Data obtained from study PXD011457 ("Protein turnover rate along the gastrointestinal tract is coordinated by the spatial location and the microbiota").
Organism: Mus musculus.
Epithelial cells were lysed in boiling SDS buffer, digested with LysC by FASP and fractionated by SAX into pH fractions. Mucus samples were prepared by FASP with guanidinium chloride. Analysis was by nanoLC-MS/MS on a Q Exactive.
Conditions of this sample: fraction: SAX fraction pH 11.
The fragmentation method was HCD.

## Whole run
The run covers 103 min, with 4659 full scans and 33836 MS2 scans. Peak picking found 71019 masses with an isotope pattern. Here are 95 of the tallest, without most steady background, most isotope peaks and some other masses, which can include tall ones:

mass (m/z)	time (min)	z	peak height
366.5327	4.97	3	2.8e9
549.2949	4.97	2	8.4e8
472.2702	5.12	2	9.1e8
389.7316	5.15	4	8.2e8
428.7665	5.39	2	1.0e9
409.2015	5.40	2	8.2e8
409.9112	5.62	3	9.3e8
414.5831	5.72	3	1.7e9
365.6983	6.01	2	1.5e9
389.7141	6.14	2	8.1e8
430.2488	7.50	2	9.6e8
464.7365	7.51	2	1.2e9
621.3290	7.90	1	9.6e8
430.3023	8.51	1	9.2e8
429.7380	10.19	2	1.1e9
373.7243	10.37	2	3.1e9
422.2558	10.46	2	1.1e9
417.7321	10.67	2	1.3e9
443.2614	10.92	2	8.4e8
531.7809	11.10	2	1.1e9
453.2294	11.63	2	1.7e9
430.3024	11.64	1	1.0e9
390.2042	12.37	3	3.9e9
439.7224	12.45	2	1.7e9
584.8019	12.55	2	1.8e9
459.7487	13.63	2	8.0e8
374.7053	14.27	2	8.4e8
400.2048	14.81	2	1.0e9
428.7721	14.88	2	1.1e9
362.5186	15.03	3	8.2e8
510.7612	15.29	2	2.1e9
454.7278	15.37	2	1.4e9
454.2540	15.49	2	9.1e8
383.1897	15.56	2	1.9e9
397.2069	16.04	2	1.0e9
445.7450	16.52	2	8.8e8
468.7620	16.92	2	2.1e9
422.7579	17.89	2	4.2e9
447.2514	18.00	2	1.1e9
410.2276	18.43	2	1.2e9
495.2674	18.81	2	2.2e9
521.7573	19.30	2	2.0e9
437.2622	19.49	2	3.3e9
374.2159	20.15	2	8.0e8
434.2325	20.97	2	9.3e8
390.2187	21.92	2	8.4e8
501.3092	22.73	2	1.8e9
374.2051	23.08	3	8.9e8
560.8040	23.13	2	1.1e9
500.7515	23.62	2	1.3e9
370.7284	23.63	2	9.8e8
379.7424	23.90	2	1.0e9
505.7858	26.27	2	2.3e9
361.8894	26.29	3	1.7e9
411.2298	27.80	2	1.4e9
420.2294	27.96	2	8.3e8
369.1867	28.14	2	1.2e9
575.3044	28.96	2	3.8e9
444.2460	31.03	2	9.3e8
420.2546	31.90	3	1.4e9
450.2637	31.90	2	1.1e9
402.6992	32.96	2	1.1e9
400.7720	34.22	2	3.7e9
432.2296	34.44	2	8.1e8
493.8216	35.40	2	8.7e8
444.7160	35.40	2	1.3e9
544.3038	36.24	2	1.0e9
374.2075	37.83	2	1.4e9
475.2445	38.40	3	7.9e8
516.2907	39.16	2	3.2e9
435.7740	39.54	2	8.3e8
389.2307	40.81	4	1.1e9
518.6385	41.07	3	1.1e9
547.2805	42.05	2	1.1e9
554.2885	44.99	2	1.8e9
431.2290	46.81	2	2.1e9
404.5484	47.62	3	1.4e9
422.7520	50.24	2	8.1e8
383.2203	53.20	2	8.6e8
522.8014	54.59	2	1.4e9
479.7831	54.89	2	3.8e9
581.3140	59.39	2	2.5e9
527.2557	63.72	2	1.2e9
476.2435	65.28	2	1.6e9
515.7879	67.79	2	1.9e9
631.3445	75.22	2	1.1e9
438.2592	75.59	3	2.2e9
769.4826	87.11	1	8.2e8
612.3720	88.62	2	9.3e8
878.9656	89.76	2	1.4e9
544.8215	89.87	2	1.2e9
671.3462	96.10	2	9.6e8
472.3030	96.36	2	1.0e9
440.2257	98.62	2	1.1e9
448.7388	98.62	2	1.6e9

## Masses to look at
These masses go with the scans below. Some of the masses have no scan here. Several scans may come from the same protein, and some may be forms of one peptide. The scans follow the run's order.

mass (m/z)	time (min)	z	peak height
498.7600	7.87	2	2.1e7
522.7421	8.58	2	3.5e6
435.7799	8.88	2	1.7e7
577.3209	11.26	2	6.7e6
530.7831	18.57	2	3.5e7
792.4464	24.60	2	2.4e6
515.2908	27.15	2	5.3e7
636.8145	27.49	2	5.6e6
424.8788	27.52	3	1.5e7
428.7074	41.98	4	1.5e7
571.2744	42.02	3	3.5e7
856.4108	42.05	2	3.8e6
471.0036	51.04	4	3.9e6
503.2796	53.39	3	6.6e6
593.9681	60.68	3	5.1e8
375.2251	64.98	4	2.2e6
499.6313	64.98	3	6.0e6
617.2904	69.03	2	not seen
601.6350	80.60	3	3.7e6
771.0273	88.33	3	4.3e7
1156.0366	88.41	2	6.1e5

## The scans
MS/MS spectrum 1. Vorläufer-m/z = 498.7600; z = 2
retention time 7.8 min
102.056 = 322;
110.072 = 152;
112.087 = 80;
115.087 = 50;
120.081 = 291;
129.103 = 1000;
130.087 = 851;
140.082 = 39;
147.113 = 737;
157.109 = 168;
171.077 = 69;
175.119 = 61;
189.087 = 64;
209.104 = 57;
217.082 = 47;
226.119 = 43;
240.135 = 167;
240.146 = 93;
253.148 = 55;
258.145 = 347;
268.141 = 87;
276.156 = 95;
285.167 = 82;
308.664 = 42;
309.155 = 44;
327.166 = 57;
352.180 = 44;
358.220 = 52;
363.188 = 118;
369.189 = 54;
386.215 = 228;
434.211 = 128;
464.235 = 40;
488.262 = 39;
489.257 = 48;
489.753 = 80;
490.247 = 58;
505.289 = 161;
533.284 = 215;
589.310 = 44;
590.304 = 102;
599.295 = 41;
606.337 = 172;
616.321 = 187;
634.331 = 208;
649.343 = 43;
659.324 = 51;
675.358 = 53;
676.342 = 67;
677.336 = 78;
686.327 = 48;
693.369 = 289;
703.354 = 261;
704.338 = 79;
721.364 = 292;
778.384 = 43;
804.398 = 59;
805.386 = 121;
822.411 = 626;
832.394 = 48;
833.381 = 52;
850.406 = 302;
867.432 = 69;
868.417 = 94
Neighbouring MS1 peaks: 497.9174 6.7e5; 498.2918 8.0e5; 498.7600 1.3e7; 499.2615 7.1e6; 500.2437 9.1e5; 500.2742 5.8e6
Explained peaks:
imm E: 102.056
imm R-NH3: 112.087
imm F: 120.081
y1-H2O: 129.103
y1-NH3: 130.087
y1: 147.113
int(TS-H2O): 171.077
int(TS): 189.087
int(SE): 217.082
y2-H2O: 258.145
b2-NH3: 268.141
y2: 276.156
b2: 285.167
b5-H2O++: 308.664
b5-NH3++: 309.155
b6-H2O++: 352.180
a3: 358.220
y3: 363.188
b3-NH3: 369.189
b3: 386.215
y4: 464.235
prec-H2O++: 489.753
prec-NH3++: 490.247
a4: 505.289
b4: 533.284
a5: 606.337
b5-H2O: 616.321
b5: 634.331
a6: 693.369
b6-H2O: 703.354
b6-NH3: 704.338
b6: 721.364
a7: 822.411
b7-H2O: 832.394
b7-NH3: 833.381
b7: 850.406
Peptide: RQTFTSEK
P(correct): 99%
Protein: Stalled ribosome sensor GCN1 (Gcn1, E9PVA8)

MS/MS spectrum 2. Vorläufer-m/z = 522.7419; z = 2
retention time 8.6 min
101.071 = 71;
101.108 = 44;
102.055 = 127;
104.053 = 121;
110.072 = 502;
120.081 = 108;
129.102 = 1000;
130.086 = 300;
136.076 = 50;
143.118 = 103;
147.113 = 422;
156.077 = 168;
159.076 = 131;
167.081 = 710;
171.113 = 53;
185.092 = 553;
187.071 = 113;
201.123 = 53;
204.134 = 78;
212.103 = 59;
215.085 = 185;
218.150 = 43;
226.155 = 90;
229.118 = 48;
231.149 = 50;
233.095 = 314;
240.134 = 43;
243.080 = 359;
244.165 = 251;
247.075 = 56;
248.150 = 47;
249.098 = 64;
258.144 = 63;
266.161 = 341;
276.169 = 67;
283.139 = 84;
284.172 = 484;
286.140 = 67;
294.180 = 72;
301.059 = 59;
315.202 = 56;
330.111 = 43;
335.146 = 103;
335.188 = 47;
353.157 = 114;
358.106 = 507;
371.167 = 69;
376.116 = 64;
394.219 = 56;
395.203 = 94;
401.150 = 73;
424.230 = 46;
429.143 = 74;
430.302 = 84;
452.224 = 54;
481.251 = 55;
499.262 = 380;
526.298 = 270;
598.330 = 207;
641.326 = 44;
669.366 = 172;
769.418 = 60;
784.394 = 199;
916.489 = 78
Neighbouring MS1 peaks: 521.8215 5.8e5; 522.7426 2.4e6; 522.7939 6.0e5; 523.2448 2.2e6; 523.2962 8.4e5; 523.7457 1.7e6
Explained peaks:
imm Q: 101.071
imm K: 101.108
a1: 102.055
imm M: 104.053
imm H: 110.072
y1-H2O: 129.102
y1-NH3: 130.086
int(AV-CO): 143.118
y1: 147.113
int(DA-CO): 159.076
int(AV): 171.113
int(DA): 187.071
a2: 233.095
int(AVS-H2O): 240.134
b2-H2O: 243.080
int(MD): 247.075
int(AVS): 258.144
y2-H2O: 266.161
y2: 284.172
int(DAV): 286.140
int(SQH-H2O): 335.146
y6++: 335.188
int(SQH): 353.157
b3-H2O: 358.106
b3: 376.116
y3-H2O: 394.219
y3-NH3: 395.203
b4-H2O: 429.143
int(VSQH): 452.224
y4-H2O: 481.251
y4: 499.262
y5: 598.330
y6: 669.366
y7: 784.394
Peptide: EMDAVSQHK
P(correct): 99%
Protein: Stalled ribosome sensor GCN1 (Gcn1, E9PVA8)

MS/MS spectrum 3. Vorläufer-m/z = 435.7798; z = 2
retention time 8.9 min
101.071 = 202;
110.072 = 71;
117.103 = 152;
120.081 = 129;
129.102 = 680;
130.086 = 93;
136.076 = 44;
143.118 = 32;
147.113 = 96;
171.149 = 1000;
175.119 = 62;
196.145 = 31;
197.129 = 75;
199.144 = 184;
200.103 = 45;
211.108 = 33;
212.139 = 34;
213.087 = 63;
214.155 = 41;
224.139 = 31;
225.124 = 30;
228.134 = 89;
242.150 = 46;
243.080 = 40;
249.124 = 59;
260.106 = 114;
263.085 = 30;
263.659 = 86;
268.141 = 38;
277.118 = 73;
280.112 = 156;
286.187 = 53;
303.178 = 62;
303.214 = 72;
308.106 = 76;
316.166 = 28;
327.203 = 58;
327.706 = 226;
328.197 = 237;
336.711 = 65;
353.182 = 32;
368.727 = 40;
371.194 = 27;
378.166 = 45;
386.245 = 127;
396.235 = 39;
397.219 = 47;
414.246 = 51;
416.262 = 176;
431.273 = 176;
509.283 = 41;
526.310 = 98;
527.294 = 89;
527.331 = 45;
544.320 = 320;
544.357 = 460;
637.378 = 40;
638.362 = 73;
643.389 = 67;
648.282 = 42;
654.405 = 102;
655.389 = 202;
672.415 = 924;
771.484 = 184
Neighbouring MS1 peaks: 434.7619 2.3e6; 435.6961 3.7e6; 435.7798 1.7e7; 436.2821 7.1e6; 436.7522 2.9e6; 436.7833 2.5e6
Explained peaks:
imm Q: 101.071
y1-H2O: 129.102
y1-NH3: 130.086
y1: 147.113
a2: 171.149
b2: 199.144
int(QL-CO): 214.155
int(VQ): 228.134
int(QL): 242.150
y2-NH3: 286.187
y2: 303.214
b3: 327.203
y5-NH3++: 328.197
y5++: 336.711
y6++: 386.245
y3-NH3: 414.246
y3: 431.273
int(QLQR): 526.310
y4-NH3: 527.331
y4: 544.357
y5-NH3: 655.389
y5: 672.415
y6: 771.484
Peptide: VVQLQRK
P(correct): 99%
Protein: Unconventional myosin-Vb (Myo5b, P21271)

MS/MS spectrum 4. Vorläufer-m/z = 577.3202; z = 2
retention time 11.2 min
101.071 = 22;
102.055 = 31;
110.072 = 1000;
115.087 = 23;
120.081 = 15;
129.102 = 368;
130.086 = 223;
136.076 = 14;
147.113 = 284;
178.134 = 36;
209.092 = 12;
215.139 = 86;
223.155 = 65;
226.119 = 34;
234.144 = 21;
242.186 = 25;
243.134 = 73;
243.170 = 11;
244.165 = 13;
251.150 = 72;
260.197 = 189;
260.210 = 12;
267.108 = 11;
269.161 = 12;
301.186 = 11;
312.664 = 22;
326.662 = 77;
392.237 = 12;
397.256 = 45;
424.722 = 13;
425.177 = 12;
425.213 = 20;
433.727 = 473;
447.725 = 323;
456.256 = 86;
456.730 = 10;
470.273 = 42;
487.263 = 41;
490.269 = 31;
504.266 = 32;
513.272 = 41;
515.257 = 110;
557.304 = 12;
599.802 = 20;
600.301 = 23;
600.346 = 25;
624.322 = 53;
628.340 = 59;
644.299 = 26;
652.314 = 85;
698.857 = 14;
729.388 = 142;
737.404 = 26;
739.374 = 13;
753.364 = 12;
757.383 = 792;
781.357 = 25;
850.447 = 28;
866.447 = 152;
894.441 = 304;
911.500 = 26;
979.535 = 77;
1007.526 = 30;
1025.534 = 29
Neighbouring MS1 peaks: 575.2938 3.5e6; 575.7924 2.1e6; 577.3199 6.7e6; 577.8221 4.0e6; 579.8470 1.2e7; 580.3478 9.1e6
Explained peaks:
imm E: 102.055
imm H: 110.072
y1-H2O: 129.102
y1-NH3: 130.086
y1: 147.113
a2: 215.139
int(HL-CO): 223.155
y2-H2O: 242.186
b2: 243.134
y2-NH3: 243.170
int(HL): 251.150
y2: 260.197
int(EH): 267.108
y3: 397.256
int(SAEH): 425.177
b8++: 447.725
y8++: 456.256
b4: 470.273
b9++: 504.266
b5: 557.304
a6: 600.346
b6: 628.340
a7: 729.388
b7-H2O: 739.374
b7: 757.383
a8: 866.447
b8: 894.441
y8: 911.500
a9: 979.535
b9: 1007.526
Peptide: IEARSAEHLK
P(correct): 99%
Protein: Unconventional myosin-Vb (Myo5b, P21271)

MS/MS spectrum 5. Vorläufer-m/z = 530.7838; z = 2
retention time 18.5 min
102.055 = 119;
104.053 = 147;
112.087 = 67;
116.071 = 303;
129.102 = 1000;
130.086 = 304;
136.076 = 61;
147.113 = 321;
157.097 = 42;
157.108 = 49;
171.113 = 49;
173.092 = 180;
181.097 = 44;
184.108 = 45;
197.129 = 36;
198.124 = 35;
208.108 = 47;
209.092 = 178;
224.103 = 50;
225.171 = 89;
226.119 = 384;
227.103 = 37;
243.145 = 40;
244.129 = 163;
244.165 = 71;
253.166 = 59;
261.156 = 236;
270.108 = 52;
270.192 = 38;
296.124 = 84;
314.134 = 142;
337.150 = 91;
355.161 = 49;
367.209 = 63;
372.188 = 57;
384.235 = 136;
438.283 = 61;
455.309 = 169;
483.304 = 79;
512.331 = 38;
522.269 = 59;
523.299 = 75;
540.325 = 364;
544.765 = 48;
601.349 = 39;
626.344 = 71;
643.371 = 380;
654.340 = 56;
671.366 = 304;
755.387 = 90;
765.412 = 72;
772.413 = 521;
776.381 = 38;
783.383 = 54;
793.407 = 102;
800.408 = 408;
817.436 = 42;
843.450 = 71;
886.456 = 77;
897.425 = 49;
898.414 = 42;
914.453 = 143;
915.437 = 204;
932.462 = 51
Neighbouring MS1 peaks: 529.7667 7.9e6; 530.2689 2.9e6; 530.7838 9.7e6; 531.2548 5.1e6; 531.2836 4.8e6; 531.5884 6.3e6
Explained peaks:
imm E: 102.055
imm M: 104.053
imm R-NH3: 112.087
y1-H2O: 129.102
y1-NH3: 130.086
y1: 147.113
y2-H2O: 243.145
y2-NH3: 244.129
b2-NH3: 253.166
y2: 261.156
b2: 270.192
b3-NH3: 367.209
y3-H2O: 372.188
b3: 384.235
a4: 455.309
b4: 483.304
a5: 512.331
prec-NH3++: 522.269
b5-NH3: 523.299
b5: 540.325
a6: 643.371
b6-NH3: 654.340
b6: 671.366
a7: 772.413
b7-NH3: 783.383
b7: 800.408
a8: 886.456
b8-NH3: 897.425
b8: 914.453
Peptide: RLNVGMENK
P(correct): 99%
Protein: Unconventional myosin-Vb (Myo5b, P21271)

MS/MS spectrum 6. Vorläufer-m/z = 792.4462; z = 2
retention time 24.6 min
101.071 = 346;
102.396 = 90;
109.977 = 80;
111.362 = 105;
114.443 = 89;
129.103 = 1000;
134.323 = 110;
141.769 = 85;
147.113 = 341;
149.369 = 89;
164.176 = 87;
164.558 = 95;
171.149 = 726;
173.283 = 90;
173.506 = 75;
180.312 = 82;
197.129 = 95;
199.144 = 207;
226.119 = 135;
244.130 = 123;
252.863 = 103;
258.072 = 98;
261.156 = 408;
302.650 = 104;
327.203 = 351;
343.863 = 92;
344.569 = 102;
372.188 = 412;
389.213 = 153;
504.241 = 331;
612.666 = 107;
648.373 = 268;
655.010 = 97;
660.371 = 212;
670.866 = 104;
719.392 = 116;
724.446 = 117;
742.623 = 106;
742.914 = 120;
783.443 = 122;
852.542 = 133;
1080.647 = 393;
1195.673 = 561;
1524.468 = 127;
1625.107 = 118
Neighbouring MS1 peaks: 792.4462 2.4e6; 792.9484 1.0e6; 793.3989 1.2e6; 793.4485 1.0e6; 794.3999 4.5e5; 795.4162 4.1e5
Compared with scan 3, the neutral mass is about 713.33 Da heavier. The peaks in common include that scan's b2, b3 and y1. Moved by the same mass, divided by the ion's charge: that scan's y6++ to 742.914 (y12++ here).
Explained peaks:
imm Q: 101.071
y1-H2O: 129.103
y1: 147.113
a2: 171.149
b2: 199.144
y2-NH3: 244.130
y2: 261.156
b3: 327.203
y3-NH3: 372.188
y3: 389.213
y4: 504.241
b12++: 719.392
b6: 724.446
y12++: 742.914
prec-H2O++: 783.443
b7: 852.542
b9: 1080.647
b10: 1195.673
Peptide: VVQLQRKIDDQNK
P(correct): 99%
Protein: Unconventional myosin-Vb (Myo5b, P21271)

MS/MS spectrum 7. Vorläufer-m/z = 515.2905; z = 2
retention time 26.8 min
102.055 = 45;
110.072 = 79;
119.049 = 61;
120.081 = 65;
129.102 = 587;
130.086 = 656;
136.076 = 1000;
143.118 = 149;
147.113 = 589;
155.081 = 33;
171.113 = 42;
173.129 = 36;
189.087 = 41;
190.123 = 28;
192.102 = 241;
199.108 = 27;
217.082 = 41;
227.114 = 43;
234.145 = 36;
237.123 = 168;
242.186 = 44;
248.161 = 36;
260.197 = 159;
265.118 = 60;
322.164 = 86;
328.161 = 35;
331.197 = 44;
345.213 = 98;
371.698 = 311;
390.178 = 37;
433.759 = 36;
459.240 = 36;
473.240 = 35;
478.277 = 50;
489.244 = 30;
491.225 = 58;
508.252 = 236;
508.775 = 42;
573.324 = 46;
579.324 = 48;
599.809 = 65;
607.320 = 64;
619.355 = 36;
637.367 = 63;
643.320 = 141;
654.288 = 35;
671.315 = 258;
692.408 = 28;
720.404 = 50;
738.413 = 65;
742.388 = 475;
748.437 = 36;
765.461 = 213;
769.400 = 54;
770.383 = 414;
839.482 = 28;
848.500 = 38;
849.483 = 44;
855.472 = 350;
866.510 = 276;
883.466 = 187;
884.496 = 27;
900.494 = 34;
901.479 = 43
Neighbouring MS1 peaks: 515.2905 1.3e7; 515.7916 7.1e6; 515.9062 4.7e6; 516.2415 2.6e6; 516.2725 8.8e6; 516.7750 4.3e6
Explained peaks:
y1-H2O: 129.102
y1-NH3: 130.086
imm Y: 136.076
y1: 147.113
int(TS): 189.087
a2: 237.123
y2-H2O: 242.186
y2: 260.197
b2: 265.118
y7++: 433.759
b4-NH3: 491.225
b4: 508.252
a5: 643.320
b5-NH3: 654.288
b5: 671.315
a6: 742.388
y6-NH3: 748.437
y6: 765.461
b6: 770.383
y7-H2O: 848.500
y7-NH3: 849.483
a7: 855.472
y7: 866.510
b7: 883.466
Peptide: YTSRYVLK
P(correct): 99%
Protein: Lamin-B1 (Lmnb1, P14733)

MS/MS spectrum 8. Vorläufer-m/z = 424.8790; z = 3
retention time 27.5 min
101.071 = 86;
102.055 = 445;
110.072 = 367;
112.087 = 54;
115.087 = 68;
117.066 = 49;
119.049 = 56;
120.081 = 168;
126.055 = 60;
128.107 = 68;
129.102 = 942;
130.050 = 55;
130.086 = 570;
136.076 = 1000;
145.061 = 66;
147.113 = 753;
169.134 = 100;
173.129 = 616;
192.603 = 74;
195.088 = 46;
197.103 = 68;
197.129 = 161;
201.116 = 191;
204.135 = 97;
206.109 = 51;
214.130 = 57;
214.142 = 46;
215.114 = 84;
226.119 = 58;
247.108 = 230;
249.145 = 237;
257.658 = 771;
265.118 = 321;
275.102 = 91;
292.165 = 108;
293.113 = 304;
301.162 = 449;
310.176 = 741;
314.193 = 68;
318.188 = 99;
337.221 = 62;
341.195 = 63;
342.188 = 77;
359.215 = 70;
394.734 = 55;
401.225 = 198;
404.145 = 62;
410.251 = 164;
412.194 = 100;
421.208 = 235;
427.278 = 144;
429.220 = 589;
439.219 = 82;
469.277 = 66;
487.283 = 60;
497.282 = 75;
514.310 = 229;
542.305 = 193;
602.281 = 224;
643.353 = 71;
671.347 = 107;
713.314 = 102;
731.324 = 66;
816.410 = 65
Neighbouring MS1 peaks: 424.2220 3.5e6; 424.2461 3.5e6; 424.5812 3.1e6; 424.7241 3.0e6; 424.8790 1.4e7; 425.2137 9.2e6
Explained peaks:
imm Q: 101.071
imm E: 102.055
imm R-NH3: 112.087
a2: 117.066
y1-H2O: 129.102
y1-NH3: 130.086
imm Y: 136.076
b2: 145.061
y1: 147.113
b4-H2O++: 206.109
int(GR): 214.130
b4++: 215.114
int(EY-CO): 265.118
int(EY-H2O): 275.102
y2-H2O: 292.165
int(EY): 293.113
b3: 301.162
y2: 310.176
int(GRQ): 342.188
a4: 401.225
b4-NH3: 412.194
y3-H2O: 421.208
b4: 429.220
y3: 439.219
a5: 514.310
b5: 542.305
y4: 602.281
a6: 643.353
b6: 671.347
y5-H2O: 713.314
y5: 731.324
Peptide: SGRQIEYEYK
P(correct): 99%
Protein: Lamin-B1 (Lmnb1, P14733)

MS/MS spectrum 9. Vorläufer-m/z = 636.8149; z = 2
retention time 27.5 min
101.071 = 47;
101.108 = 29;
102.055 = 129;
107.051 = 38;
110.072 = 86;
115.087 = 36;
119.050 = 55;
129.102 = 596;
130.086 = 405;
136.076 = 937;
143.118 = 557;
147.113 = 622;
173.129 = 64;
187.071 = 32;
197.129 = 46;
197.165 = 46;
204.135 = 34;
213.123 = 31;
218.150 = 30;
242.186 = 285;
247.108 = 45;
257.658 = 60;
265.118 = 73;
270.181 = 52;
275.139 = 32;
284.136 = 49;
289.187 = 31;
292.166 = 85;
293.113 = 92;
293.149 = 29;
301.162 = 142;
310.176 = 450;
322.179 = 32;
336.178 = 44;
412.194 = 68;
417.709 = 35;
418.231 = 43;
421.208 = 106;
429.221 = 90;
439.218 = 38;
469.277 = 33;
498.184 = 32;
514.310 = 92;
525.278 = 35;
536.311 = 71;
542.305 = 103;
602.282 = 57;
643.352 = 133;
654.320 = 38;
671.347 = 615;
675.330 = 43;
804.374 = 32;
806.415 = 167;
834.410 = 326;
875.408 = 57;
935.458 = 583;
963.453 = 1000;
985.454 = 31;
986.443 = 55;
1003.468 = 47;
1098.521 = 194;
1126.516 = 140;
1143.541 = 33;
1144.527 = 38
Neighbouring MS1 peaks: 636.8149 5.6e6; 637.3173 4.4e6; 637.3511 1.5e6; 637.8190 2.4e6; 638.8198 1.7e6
The same neutral mass as scan 8, at another charge and at about the same time. The peaks in common include that scan's b3, b4, b5, b6, y1, y2, y3 and y4.
Explained peaks:
imm Q: 101.071
imm K: 101.108
imm E: 102.055
y1-H2O: 129.102
y1-NH3: 130.086
imm Y: 136.076
y1: 147.113
int(EY-CO): 265.118
b3-NH3: 284.136
y2-H2O: 292.166
int(EY): 293.113
y2-NH3: 293.149
b3: 301.162
y2: 310.176
b6++: 336.178
b4-NH3: 412.194
b7++: 417.709
y3-H2O: 421.208
b4: 429.221
y3: 439.218
a5: 514.310
b5-NH3: 525.278
b5: 542.305
y4: 602.282
a6: 643.352
b6-NH3: 654.320
b6: 671.347
a7: 806.415
b7: 834.410
a8: 935.458
b8: 963.453
a9: 1098.521
b9: 1126.516
Peptide: SGRQIEYEYK
P(correct): 99%
Protein: Lamin-B1 (Lmnb1, P14733)

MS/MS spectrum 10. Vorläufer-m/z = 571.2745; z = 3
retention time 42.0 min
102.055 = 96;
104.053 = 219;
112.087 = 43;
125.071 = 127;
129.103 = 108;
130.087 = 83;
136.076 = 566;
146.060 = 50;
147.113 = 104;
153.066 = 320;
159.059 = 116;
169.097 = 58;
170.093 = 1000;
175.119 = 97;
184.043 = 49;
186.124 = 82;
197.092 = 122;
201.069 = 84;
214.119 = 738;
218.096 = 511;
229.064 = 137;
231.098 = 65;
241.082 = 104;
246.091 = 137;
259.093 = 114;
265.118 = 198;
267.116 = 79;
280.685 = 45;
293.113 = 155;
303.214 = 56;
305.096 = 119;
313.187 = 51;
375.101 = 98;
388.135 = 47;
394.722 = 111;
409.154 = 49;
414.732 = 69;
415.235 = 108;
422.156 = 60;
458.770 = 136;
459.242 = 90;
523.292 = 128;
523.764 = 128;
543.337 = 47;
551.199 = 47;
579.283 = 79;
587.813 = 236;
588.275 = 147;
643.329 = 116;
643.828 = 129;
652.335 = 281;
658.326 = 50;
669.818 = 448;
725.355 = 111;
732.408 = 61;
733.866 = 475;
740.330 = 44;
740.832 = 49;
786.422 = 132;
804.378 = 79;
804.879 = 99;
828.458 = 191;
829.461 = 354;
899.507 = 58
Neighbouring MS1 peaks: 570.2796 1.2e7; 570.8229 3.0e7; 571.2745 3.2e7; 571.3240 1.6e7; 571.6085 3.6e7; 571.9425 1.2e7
Explained peaks:
imm E: 102.055
imm M: 104.053
imm R-NH3: 112.087
y1-H2O: 129.103
y1-NH3: 130.087
imm Y: 136.076
y1: 147.113
a2: 218.096
b2-NH3: 229.064
b2: 246.091
y4++: 280.685
y2: 303.214
int(EEE): 388.135
b3: 409.154
int(YEE): 422.156
y7++: 458.770
y8++: 523.292
y4-NH3: 543.337
int(YEEE): 551.199
y9++: 587.813
y10-H2O++: 643.329
y10-H2O++ isotope: 643.828
y10++: 652.335
y11-NH3++: 725.355
y11++: 733.866
y6-NH3: 786.422
y7-NH3: 899.507
Peptide: NMYEEEINETRRK
P(correct): 99%
Protein: Lamin-B1 (Lmnb1, P14733)

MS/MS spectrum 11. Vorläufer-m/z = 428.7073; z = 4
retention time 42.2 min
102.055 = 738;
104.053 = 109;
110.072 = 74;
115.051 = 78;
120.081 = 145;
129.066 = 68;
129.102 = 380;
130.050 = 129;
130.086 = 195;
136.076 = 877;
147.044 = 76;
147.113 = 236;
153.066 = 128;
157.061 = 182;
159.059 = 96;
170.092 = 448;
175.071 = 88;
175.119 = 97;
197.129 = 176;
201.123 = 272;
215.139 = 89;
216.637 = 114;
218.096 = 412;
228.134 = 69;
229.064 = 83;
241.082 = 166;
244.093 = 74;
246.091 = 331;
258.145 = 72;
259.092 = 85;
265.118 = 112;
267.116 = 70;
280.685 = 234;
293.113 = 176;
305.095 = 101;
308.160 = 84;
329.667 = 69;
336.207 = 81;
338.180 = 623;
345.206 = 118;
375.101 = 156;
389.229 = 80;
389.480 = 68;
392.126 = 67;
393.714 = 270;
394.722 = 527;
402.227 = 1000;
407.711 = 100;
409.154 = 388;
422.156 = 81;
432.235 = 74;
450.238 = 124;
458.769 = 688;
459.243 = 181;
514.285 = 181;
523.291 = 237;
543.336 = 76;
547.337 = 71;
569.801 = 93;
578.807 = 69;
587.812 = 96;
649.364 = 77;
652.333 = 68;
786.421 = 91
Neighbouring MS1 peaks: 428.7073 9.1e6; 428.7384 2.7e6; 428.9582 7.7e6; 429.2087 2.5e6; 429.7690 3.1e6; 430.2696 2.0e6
Same neutral mass as scan 10, at another charge and at about the same time. Shared peaks include that scan's b2, b3, y1, y4++, y7++, y8++, y9++ and y10++.
Explained peaks:
imm E: 102.055
imm M: 104.053
y1-H2O: 129.102
y1-NH3: 130.086
imm Y: 136.076
y1: 147.113
a2: 218.096
int(IN): 228.134
b2-NH3: 229.064
int(EE-H2O): 241.082
int(NE): 244.093
b2: 246.091
int(EE): 259.092
int(YE-CO): 265.118
y4++: 280.685
int(YE): 293.113
y5++: 345.206
b3-NH3: 392.126
y6-NH3++: 393.714
y6++: 402.227
b3: 409.154
int(YEE): 422.156
y7++: 458.769
y8-H2O++: 514.285
y8++: 523.291
y4-NH3: 543.336
y9-H2O++: 578.807
y9++: 587.812
y10++: 652.333
y6-NH3: 786.421
Peptide: NMYEEEINETRRK
P(correct): 99%
Protein: Lamin-B1 (Lmnb1, P14733)

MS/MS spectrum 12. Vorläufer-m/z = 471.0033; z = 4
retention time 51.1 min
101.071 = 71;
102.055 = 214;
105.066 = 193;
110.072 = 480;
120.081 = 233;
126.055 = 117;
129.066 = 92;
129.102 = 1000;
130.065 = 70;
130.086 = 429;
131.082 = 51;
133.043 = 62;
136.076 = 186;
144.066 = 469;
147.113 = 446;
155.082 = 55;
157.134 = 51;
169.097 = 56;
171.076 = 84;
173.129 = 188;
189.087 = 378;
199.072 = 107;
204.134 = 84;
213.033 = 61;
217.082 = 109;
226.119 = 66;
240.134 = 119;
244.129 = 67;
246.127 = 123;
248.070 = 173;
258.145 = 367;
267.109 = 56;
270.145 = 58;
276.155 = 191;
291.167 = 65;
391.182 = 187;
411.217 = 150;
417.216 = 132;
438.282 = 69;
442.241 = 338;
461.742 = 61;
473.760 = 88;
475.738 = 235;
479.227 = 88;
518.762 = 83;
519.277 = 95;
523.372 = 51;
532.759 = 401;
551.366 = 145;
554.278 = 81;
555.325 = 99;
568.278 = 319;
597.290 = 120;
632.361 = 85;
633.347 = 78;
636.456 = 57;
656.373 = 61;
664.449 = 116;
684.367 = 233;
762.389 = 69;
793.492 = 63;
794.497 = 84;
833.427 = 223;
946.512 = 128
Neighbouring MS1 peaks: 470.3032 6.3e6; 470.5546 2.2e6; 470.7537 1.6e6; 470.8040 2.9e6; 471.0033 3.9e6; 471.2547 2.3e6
Explained peaks:
imm E: 102.055
imm H: 110.072
b2-NH3++: 120.081
y1-H2O: 129.102
y1-NH3: 130.086
y1: 147.113
int(KD): 244.129
y2-H2O: 258.145
int(EH): 267.109
y2: 276.155
y3: 391.182
b7++: 411.217
b4: 442.241
b8++: 475.738
y4: 519.277
b9++: 532.759
b5: 555.325
b10++: 568.278
y5: 632.361
a6: 656.373
b6: 684.367
Peptide: RVADLEHENALLKDEK picked at isotope +1
P(correct): 99%
Protein: Unconventional myosin-Vb (Myo5b, P21271)

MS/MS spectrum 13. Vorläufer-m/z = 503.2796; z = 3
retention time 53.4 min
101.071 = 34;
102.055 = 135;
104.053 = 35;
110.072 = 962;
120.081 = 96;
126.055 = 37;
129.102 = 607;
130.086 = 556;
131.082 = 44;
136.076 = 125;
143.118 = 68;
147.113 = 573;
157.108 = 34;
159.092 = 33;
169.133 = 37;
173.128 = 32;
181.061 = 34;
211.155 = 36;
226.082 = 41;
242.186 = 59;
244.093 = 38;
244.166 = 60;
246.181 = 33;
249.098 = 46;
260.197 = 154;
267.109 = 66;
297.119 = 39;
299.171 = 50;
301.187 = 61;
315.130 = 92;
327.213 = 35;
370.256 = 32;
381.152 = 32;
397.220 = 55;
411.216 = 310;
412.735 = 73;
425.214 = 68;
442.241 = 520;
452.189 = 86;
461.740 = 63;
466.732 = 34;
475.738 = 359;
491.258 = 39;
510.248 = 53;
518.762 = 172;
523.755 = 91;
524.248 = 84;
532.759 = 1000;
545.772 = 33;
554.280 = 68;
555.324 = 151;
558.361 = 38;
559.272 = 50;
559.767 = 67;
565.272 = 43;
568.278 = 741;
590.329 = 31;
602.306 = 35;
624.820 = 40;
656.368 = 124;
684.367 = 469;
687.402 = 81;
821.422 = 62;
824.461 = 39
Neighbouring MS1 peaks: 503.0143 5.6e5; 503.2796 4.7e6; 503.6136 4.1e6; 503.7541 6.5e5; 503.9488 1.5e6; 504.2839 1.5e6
Explained peaks:
imm E: 102.055
imm H: 110.072
b2-NH3++: 120.081
y1-H2O: 129.102
y1-NH3: 130.086
y1: 147.113
int(EN-H2O): 226.082
y2-H2O: 242.186
int(EN): 244.093
int(EH-H2O): 249.098
y2: 260.197
int(EH): 267.109
int(ENA-H2O): 297.119
int(NAL): 299.171
int(ENA): 315.130
b3: 327.213
int(HEN): 381.152
b7++: 411.216
y7++: 412.735
b4-NH3: 425.214
b4: 442.241
int(HENA): 452.189
b8-H2O++: 466.732
b8++: 475.738
b9-H2O++: 523.755
b9-NH3++: 524.248
b9++: 532.759
b5: 555.324
y5: 558.361
b10-H2O++: 559.272
b10-NH3++: 559.767
b10++: 568.278
b11++: 624.820
a6: 656.368
b6: 684.367
y6: 687.402
b7: 821.422
y7: 824.461
Peptide: RVADLEHENALLK
P(correct): 99%
Protein: Unconventional myosin-Vb (Myo5b, P21271)

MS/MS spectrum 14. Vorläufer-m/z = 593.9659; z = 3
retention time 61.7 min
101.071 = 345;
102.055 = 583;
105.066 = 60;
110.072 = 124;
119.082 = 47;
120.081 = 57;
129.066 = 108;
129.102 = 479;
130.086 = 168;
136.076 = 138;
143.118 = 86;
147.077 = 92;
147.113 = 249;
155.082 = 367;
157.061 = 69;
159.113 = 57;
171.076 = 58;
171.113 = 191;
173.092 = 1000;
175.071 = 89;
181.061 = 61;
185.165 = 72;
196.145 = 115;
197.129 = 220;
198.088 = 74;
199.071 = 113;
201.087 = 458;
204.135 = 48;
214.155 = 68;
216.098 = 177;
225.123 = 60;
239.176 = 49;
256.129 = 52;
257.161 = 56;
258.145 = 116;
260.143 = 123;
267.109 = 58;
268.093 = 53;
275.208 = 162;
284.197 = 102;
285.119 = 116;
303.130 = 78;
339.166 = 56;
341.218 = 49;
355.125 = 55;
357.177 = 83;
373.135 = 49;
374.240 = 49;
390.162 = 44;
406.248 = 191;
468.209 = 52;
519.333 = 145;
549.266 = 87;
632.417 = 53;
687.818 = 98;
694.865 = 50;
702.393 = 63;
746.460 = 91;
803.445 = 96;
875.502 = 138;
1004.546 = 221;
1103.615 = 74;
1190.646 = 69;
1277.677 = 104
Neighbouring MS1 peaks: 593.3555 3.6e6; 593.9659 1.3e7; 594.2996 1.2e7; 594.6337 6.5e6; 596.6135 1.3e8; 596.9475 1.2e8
Explained peaks:
imm Q: 101.071
imm E: 102.055
y1-H2O: 129.102
y1-NH3: 130.086
y1: 147.113
a2: 173.092
b2: 201.087
y2: 275.208
int(SSQ-H2O): 285.119
int(SSQ): 303.130
int(ENL-H2O): 339.166
int(NLL): 341.218
int(EEN-H2O): 355.125
int(ENL): 357.177
int(EEN): 373.135
int(SSQS): 390.162
y3: 406.248
y4: 519.333
y5: 632.417
y12-NH3++: 694.865
y6: 746.460
y7: 875.502
y8: 1004.546
y9: 1103.615
y10: 1190.646
y11: 1277.677
Peptide: AESSQSSVEENLLMKK
P(correct): 99%
Protein: Unconventional myosin-Vb (Myo5b, P21271)

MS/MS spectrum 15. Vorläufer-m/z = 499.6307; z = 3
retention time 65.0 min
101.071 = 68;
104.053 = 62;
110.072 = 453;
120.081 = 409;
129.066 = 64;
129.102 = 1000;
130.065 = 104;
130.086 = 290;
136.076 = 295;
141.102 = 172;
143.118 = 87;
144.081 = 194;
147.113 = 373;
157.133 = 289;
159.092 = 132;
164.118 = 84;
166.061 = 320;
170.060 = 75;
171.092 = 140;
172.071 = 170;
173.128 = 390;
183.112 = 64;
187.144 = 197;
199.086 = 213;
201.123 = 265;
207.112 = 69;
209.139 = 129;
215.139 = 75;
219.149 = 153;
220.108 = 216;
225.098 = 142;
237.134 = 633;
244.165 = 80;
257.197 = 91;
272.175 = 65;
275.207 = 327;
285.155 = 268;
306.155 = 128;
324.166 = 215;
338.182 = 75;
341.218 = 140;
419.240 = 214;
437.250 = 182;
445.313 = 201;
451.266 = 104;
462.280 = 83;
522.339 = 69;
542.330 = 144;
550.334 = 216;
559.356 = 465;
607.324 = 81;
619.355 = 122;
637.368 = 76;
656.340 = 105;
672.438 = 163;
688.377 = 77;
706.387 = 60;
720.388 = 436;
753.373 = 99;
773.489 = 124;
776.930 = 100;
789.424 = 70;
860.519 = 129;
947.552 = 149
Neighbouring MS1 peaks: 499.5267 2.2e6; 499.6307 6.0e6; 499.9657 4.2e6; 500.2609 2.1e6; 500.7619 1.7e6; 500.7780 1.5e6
Explained peaks:
imm H: 110.072
y1-H2O: 129.102
y1-NH3: 130.086
y1: 147.113
a2: 209.139
b2: 237.134
y2-H2O: 257.197
y2: 275.207
int(ING): 285.155
b3-H2O: 306.155
b3: 324.166
int(HSL): 338.182
b4-H2O: 419.240
b4: 437.250
y4: 445.313
int(HSLL): 451.266
a5: 522.339
y5-NH3: 542.330
b5: 550.334
y5: 559.356
b6-H2O: 619.355
b6: 637.368
y6: 672.438
b7-H2O: 706.387
y7: 773.489
y8: 860.519
y9: 947.552
Peptide: VHSLLSSTINGIKK
P(correct): 99%
Protein: Unconventional myosin-Vb (Myo5b, P21271)

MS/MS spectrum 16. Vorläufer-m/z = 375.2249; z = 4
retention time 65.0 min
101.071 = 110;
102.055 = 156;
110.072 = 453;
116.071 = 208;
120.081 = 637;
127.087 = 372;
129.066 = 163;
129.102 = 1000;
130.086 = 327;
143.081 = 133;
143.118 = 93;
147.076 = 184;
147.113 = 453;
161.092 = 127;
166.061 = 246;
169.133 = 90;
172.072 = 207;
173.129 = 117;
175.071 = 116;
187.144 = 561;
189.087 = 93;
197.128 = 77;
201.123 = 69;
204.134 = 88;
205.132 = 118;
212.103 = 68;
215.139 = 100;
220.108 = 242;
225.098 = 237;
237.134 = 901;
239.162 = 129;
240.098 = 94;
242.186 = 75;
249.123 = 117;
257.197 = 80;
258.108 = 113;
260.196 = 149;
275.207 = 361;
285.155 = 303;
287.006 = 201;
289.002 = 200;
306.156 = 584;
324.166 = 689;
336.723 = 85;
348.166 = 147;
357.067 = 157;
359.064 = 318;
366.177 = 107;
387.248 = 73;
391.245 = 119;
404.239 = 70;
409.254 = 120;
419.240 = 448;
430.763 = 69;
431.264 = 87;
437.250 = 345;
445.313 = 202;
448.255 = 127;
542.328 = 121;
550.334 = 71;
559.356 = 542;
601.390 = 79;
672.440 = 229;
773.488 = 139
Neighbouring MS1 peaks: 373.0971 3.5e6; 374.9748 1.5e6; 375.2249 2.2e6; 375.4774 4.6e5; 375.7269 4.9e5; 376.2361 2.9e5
Explained peaks:
imm H: 110.072
y1-H2O: 129.102
y1-NH3: 130.086
int(SS-CO): 147.076
y1: 147.113
int(ST-CO): 161.092
int(NG): 172.072
int(SL-CO): 173.129
int(SS): 175.071
int(TI-CO): 187.144
int(ST): 189.087
int(TI-H2O): 197.128
int(SL): 201.123
int(TI): 215.139
int(HS): 225.098
b2: 237.134
int(IK): 242.186
y2-H2O: 257.197
y2: 275.207
int(ING): 285.155
b3-H2O: 306.156
b3: 324.166
y6++: 336.723
y7++: 387.248
a4: 409.254
b4-H2O: 419.240
y8++: 430.763
y8++ isotope: 431.264
b4: 437.250
y4: 445.313
y5-NH3: 542.328
b5: 550.334
y5: 559.356
y6: 672.440
y7: 773.488
Peptide: VHSLLSSTINGIKK picked at isotope +1
P(correct): 99%
Protein: Unconventional myosin-Vb (Myo5b, P21271)

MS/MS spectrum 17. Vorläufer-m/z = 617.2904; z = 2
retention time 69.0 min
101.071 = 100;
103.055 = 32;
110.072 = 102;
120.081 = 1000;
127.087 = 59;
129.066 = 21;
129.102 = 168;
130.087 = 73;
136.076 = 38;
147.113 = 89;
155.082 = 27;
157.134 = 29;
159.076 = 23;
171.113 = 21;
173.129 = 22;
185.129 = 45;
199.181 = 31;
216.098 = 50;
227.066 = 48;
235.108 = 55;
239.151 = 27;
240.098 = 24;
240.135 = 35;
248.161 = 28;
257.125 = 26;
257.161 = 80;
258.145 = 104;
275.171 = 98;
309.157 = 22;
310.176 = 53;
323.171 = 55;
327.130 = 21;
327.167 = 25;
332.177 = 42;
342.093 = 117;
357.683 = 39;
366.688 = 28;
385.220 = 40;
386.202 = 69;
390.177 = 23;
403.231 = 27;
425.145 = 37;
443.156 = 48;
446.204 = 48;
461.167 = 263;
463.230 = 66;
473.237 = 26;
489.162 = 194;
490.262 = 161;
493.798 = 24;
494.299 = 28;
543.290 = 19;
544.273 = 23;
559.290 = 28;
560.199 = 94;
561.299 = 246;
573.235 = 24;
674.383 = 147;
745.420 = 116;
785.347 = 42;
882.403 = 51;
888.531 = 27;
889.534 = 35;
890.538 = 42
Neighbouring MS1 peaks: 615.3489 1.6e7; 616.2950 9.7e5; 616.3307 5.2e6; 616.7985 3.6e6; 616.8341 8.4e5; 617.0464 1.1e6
Explained peaks:
imm Q: 101.071
imm F: 120.081
y1-H2O: 129.102
y1-NH3: 130.087
y1: 147.113
int(AL-CO): 157.134
int(AS): 159.076
int(AL): 185.129
int(SQ): 216.098
b2: 227.066
int(QQ): 257.125
y2-H2O: 257.161
y2-NH3: 258.145
y2: 275.171
b3: 342.093
y3-H2O: 385.220
y3-NH3: 386.202
y3: 403.231
a4: 461.167
y4-NH3: 473.237
b4: 489.162
y4: 490.262
y5-H2O: 543.290
y5-NH3: 544.273
b5: 560.199
y5: 561.299
y6: 674.383
y7: 745.420
Peptide: (-17.03)-QDDFALASQQK
P(correct): 99%
Protein: 3-ketoacyl-CoA thiolase A, peroxisomal (Acaa1a, Q921H8)

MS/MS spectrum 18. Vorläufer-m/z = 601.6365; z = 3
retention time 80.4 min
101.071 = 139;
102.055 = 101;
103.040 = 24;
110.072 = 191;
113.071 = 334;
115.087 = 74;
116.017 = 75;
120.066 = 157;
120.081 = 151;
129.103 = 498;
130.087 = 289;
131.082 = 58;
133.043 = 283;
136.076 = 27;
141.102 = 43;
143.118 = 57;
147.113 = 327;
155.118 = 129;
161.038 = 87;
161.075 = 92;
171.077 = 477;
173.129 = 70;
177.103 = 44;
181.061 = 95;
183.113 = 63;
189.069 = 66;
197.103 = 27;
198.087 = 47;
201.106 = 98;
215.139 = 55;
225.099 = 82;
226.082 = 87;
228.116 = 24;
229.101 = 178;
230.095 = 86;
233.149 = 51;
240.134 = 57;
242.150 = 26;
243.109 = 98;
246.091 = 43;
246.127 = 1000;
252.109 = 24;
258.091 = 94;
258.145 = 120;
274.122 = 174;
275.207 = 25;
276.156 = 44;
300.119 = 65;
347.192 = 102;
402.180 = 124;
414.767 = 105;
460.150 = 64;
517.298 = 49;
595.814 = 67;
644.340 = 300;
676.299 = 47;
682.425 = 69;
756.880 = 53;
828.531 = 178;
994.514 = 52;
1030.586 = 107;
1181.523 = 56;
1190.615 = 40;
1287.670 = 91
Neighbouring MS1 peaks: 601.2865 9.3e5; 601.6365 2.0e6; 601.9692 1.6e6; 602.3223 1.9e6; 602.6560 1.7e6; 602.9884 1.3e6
Explained peaks:
imm Q: 101.071
imm E: 102.055
y1-H2O: 129.103
y1-NH3: 130.087
a1: 133.043
y1: 147.113
int(PC(+57.02)-CO): 230.095
int(LQ): 242.150
int(QN): 243.109
a2: 246.127
int(PC(+57.02)): 258.091
y2-H2O: 258.145
b2: 274.122
y2: 276.156
y3: 347.192
b3: 402.180
y7++: 414.767
int(PC(+57.02)SD): 460.150
y10++: 595.814
y11++: 644.340
y13-NH3++: 756.880
y7: 828.531
y9: 1030.586
y10: 1190.615
y11: 1287.670
Peptide: C(+57.02)LQNPC(+57.02)SDIRLVAEK
P(correct): 99%
Protein: Stalled ribosome sensor GCN1 (Gcn1, E9PVA8)

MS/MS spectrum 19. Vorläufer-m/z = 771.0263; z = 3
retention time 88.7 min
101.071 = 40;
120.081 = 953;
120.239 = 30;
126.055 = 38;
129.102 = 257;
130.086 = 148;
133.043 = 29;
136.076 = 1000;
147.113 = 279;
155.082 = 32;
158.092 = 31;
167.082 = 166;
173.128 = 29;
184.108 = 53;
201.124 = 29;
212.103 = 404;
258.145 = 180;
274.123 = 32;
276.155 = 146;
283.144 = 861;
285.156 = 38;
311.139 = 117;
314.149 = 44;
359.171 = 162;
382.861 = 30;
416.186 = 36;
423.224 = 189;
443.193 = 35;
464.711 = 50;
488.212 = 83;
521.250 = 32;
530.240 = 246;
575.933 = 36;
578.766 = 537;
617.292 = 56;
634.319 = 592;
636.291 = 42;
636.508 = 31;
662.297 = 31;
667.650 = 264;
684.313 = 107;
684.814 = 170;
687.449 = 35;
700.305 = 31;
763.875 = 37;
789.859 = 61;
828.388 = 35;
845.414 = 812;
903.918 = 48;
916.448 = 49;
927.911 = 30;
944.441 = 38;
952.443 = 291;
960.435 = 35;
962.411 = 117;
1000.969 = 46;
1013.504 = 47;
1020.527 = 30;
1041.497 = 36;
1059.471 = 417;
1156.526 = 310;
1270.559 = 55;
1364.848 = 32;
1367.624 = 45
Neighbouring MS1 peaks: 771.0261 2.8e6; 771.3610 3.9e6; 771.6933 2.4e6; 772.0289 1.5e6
Explained peaks:
imm F: 120.081
y1-H2O: 129.102
y1-NH3: 130.086
imm C(cam): 133.043
imm Y: 136.076
y1: 147.113
int(PG): 155.082
int(VT-CO): 173.128
int(PN-CO): 184.108
int(VT): 201.124
int(PN): 212.103
y2-H2O: 258.145
int(C(+57.02)I): 274.123
y2: 276.155
a2: 283.144
b2: 311.139
int(PNF): 359.171
y3: 423.224
int(PNFE): 488.212
y5: 634.319
y17+++: 667.650
y7-NH3: 828.388
y7: 845.414
y15++: 903.918
y16++: 952.443
y8: 960.435
y17++: 1000.969
Peptide: FYPPGC(+57.02)RVTC(+57.02)IDPNPNFEK
P(correct): 99%
Protein: UbiE1 (Tmt1a, Q1XG79)

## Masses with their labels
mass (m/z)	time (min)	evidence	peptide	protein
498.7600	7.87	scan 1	RQTFTSEK	Gcn1
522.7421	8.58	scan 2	EMDAVSQHK	Gcn1
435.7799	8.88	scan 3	VVQLQRK	Myo5b
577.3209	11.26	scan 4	IEARSAEHLK	Myo5b
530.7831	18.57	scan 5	RLNVGMENK	Myo5b
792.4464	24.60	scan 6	VVQLQRKIDDQNK	Myo5b
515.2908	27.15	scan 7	YTSRYVLK	Lmnb1
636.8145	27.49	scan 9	SGRQIEYEYK	Lmnb1
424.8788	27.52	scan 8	SGRQIEYEYK	Lmnb1
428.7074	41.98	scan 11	NMYEEEINETRRK	Lmnb1
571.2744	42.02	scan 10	NMYEEEINETRRK	Lmnb1
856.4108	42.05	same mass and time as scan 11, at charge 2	NMYEEEINETRRK	Lmnb1
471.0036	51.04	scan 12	RVADLEHENALLKDEK picked at isotope +1	Myo5b
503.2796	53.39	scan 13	RVADLEHENALLK	Myo5b
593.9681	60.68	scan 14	AESSQSSVEENLLMKK	Myo5b
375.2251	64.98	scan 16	VHSLLSSTINGIKK picked at isotope +1	Myo5b
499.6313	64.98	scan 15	VHSLLSSTINGIKK	Myo5b
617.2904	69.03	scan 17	(-17.03)-QDDFALASQQK	Acaa1a
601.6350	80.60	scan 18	C(+57.02)LQNPC(+57.02)SDIRLVAEK	Gcn1
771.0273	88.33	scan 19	FYPPGC(+57.02)RVTC(+57.02)IDPNPNFEK	Tmt1a
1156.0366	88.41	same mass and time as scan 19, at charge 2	FYPPGC(+57.02)RVTC(+57.02)IDPNPNFEK	Tmt1a

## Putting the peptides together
- Scans 1, 2 and 18: 3 peptides of Stalled ribosome sensor GCN1 (Gcn1, E9PVA8). These scans cover residues 212-220, 522-529 and 2558-2572 of its 2671 residues.
- Scans 3, 4, 5, 6, 12, 13, 14, 15 and 16: 8 peptides of Unconventional myosin-Vb (Myo5b, P21271). These scans cover residues 909-940, 1017-1032, 1045-1060 and 1491-1504 of its 1818 residues.
- Scans 7, 8, 9, 10 and 11: 3 peptides of Lamin-B1 (Lmnb1, P14733). These scans cover residues 211-223, 233-242 and 485-492 of its 588 residues.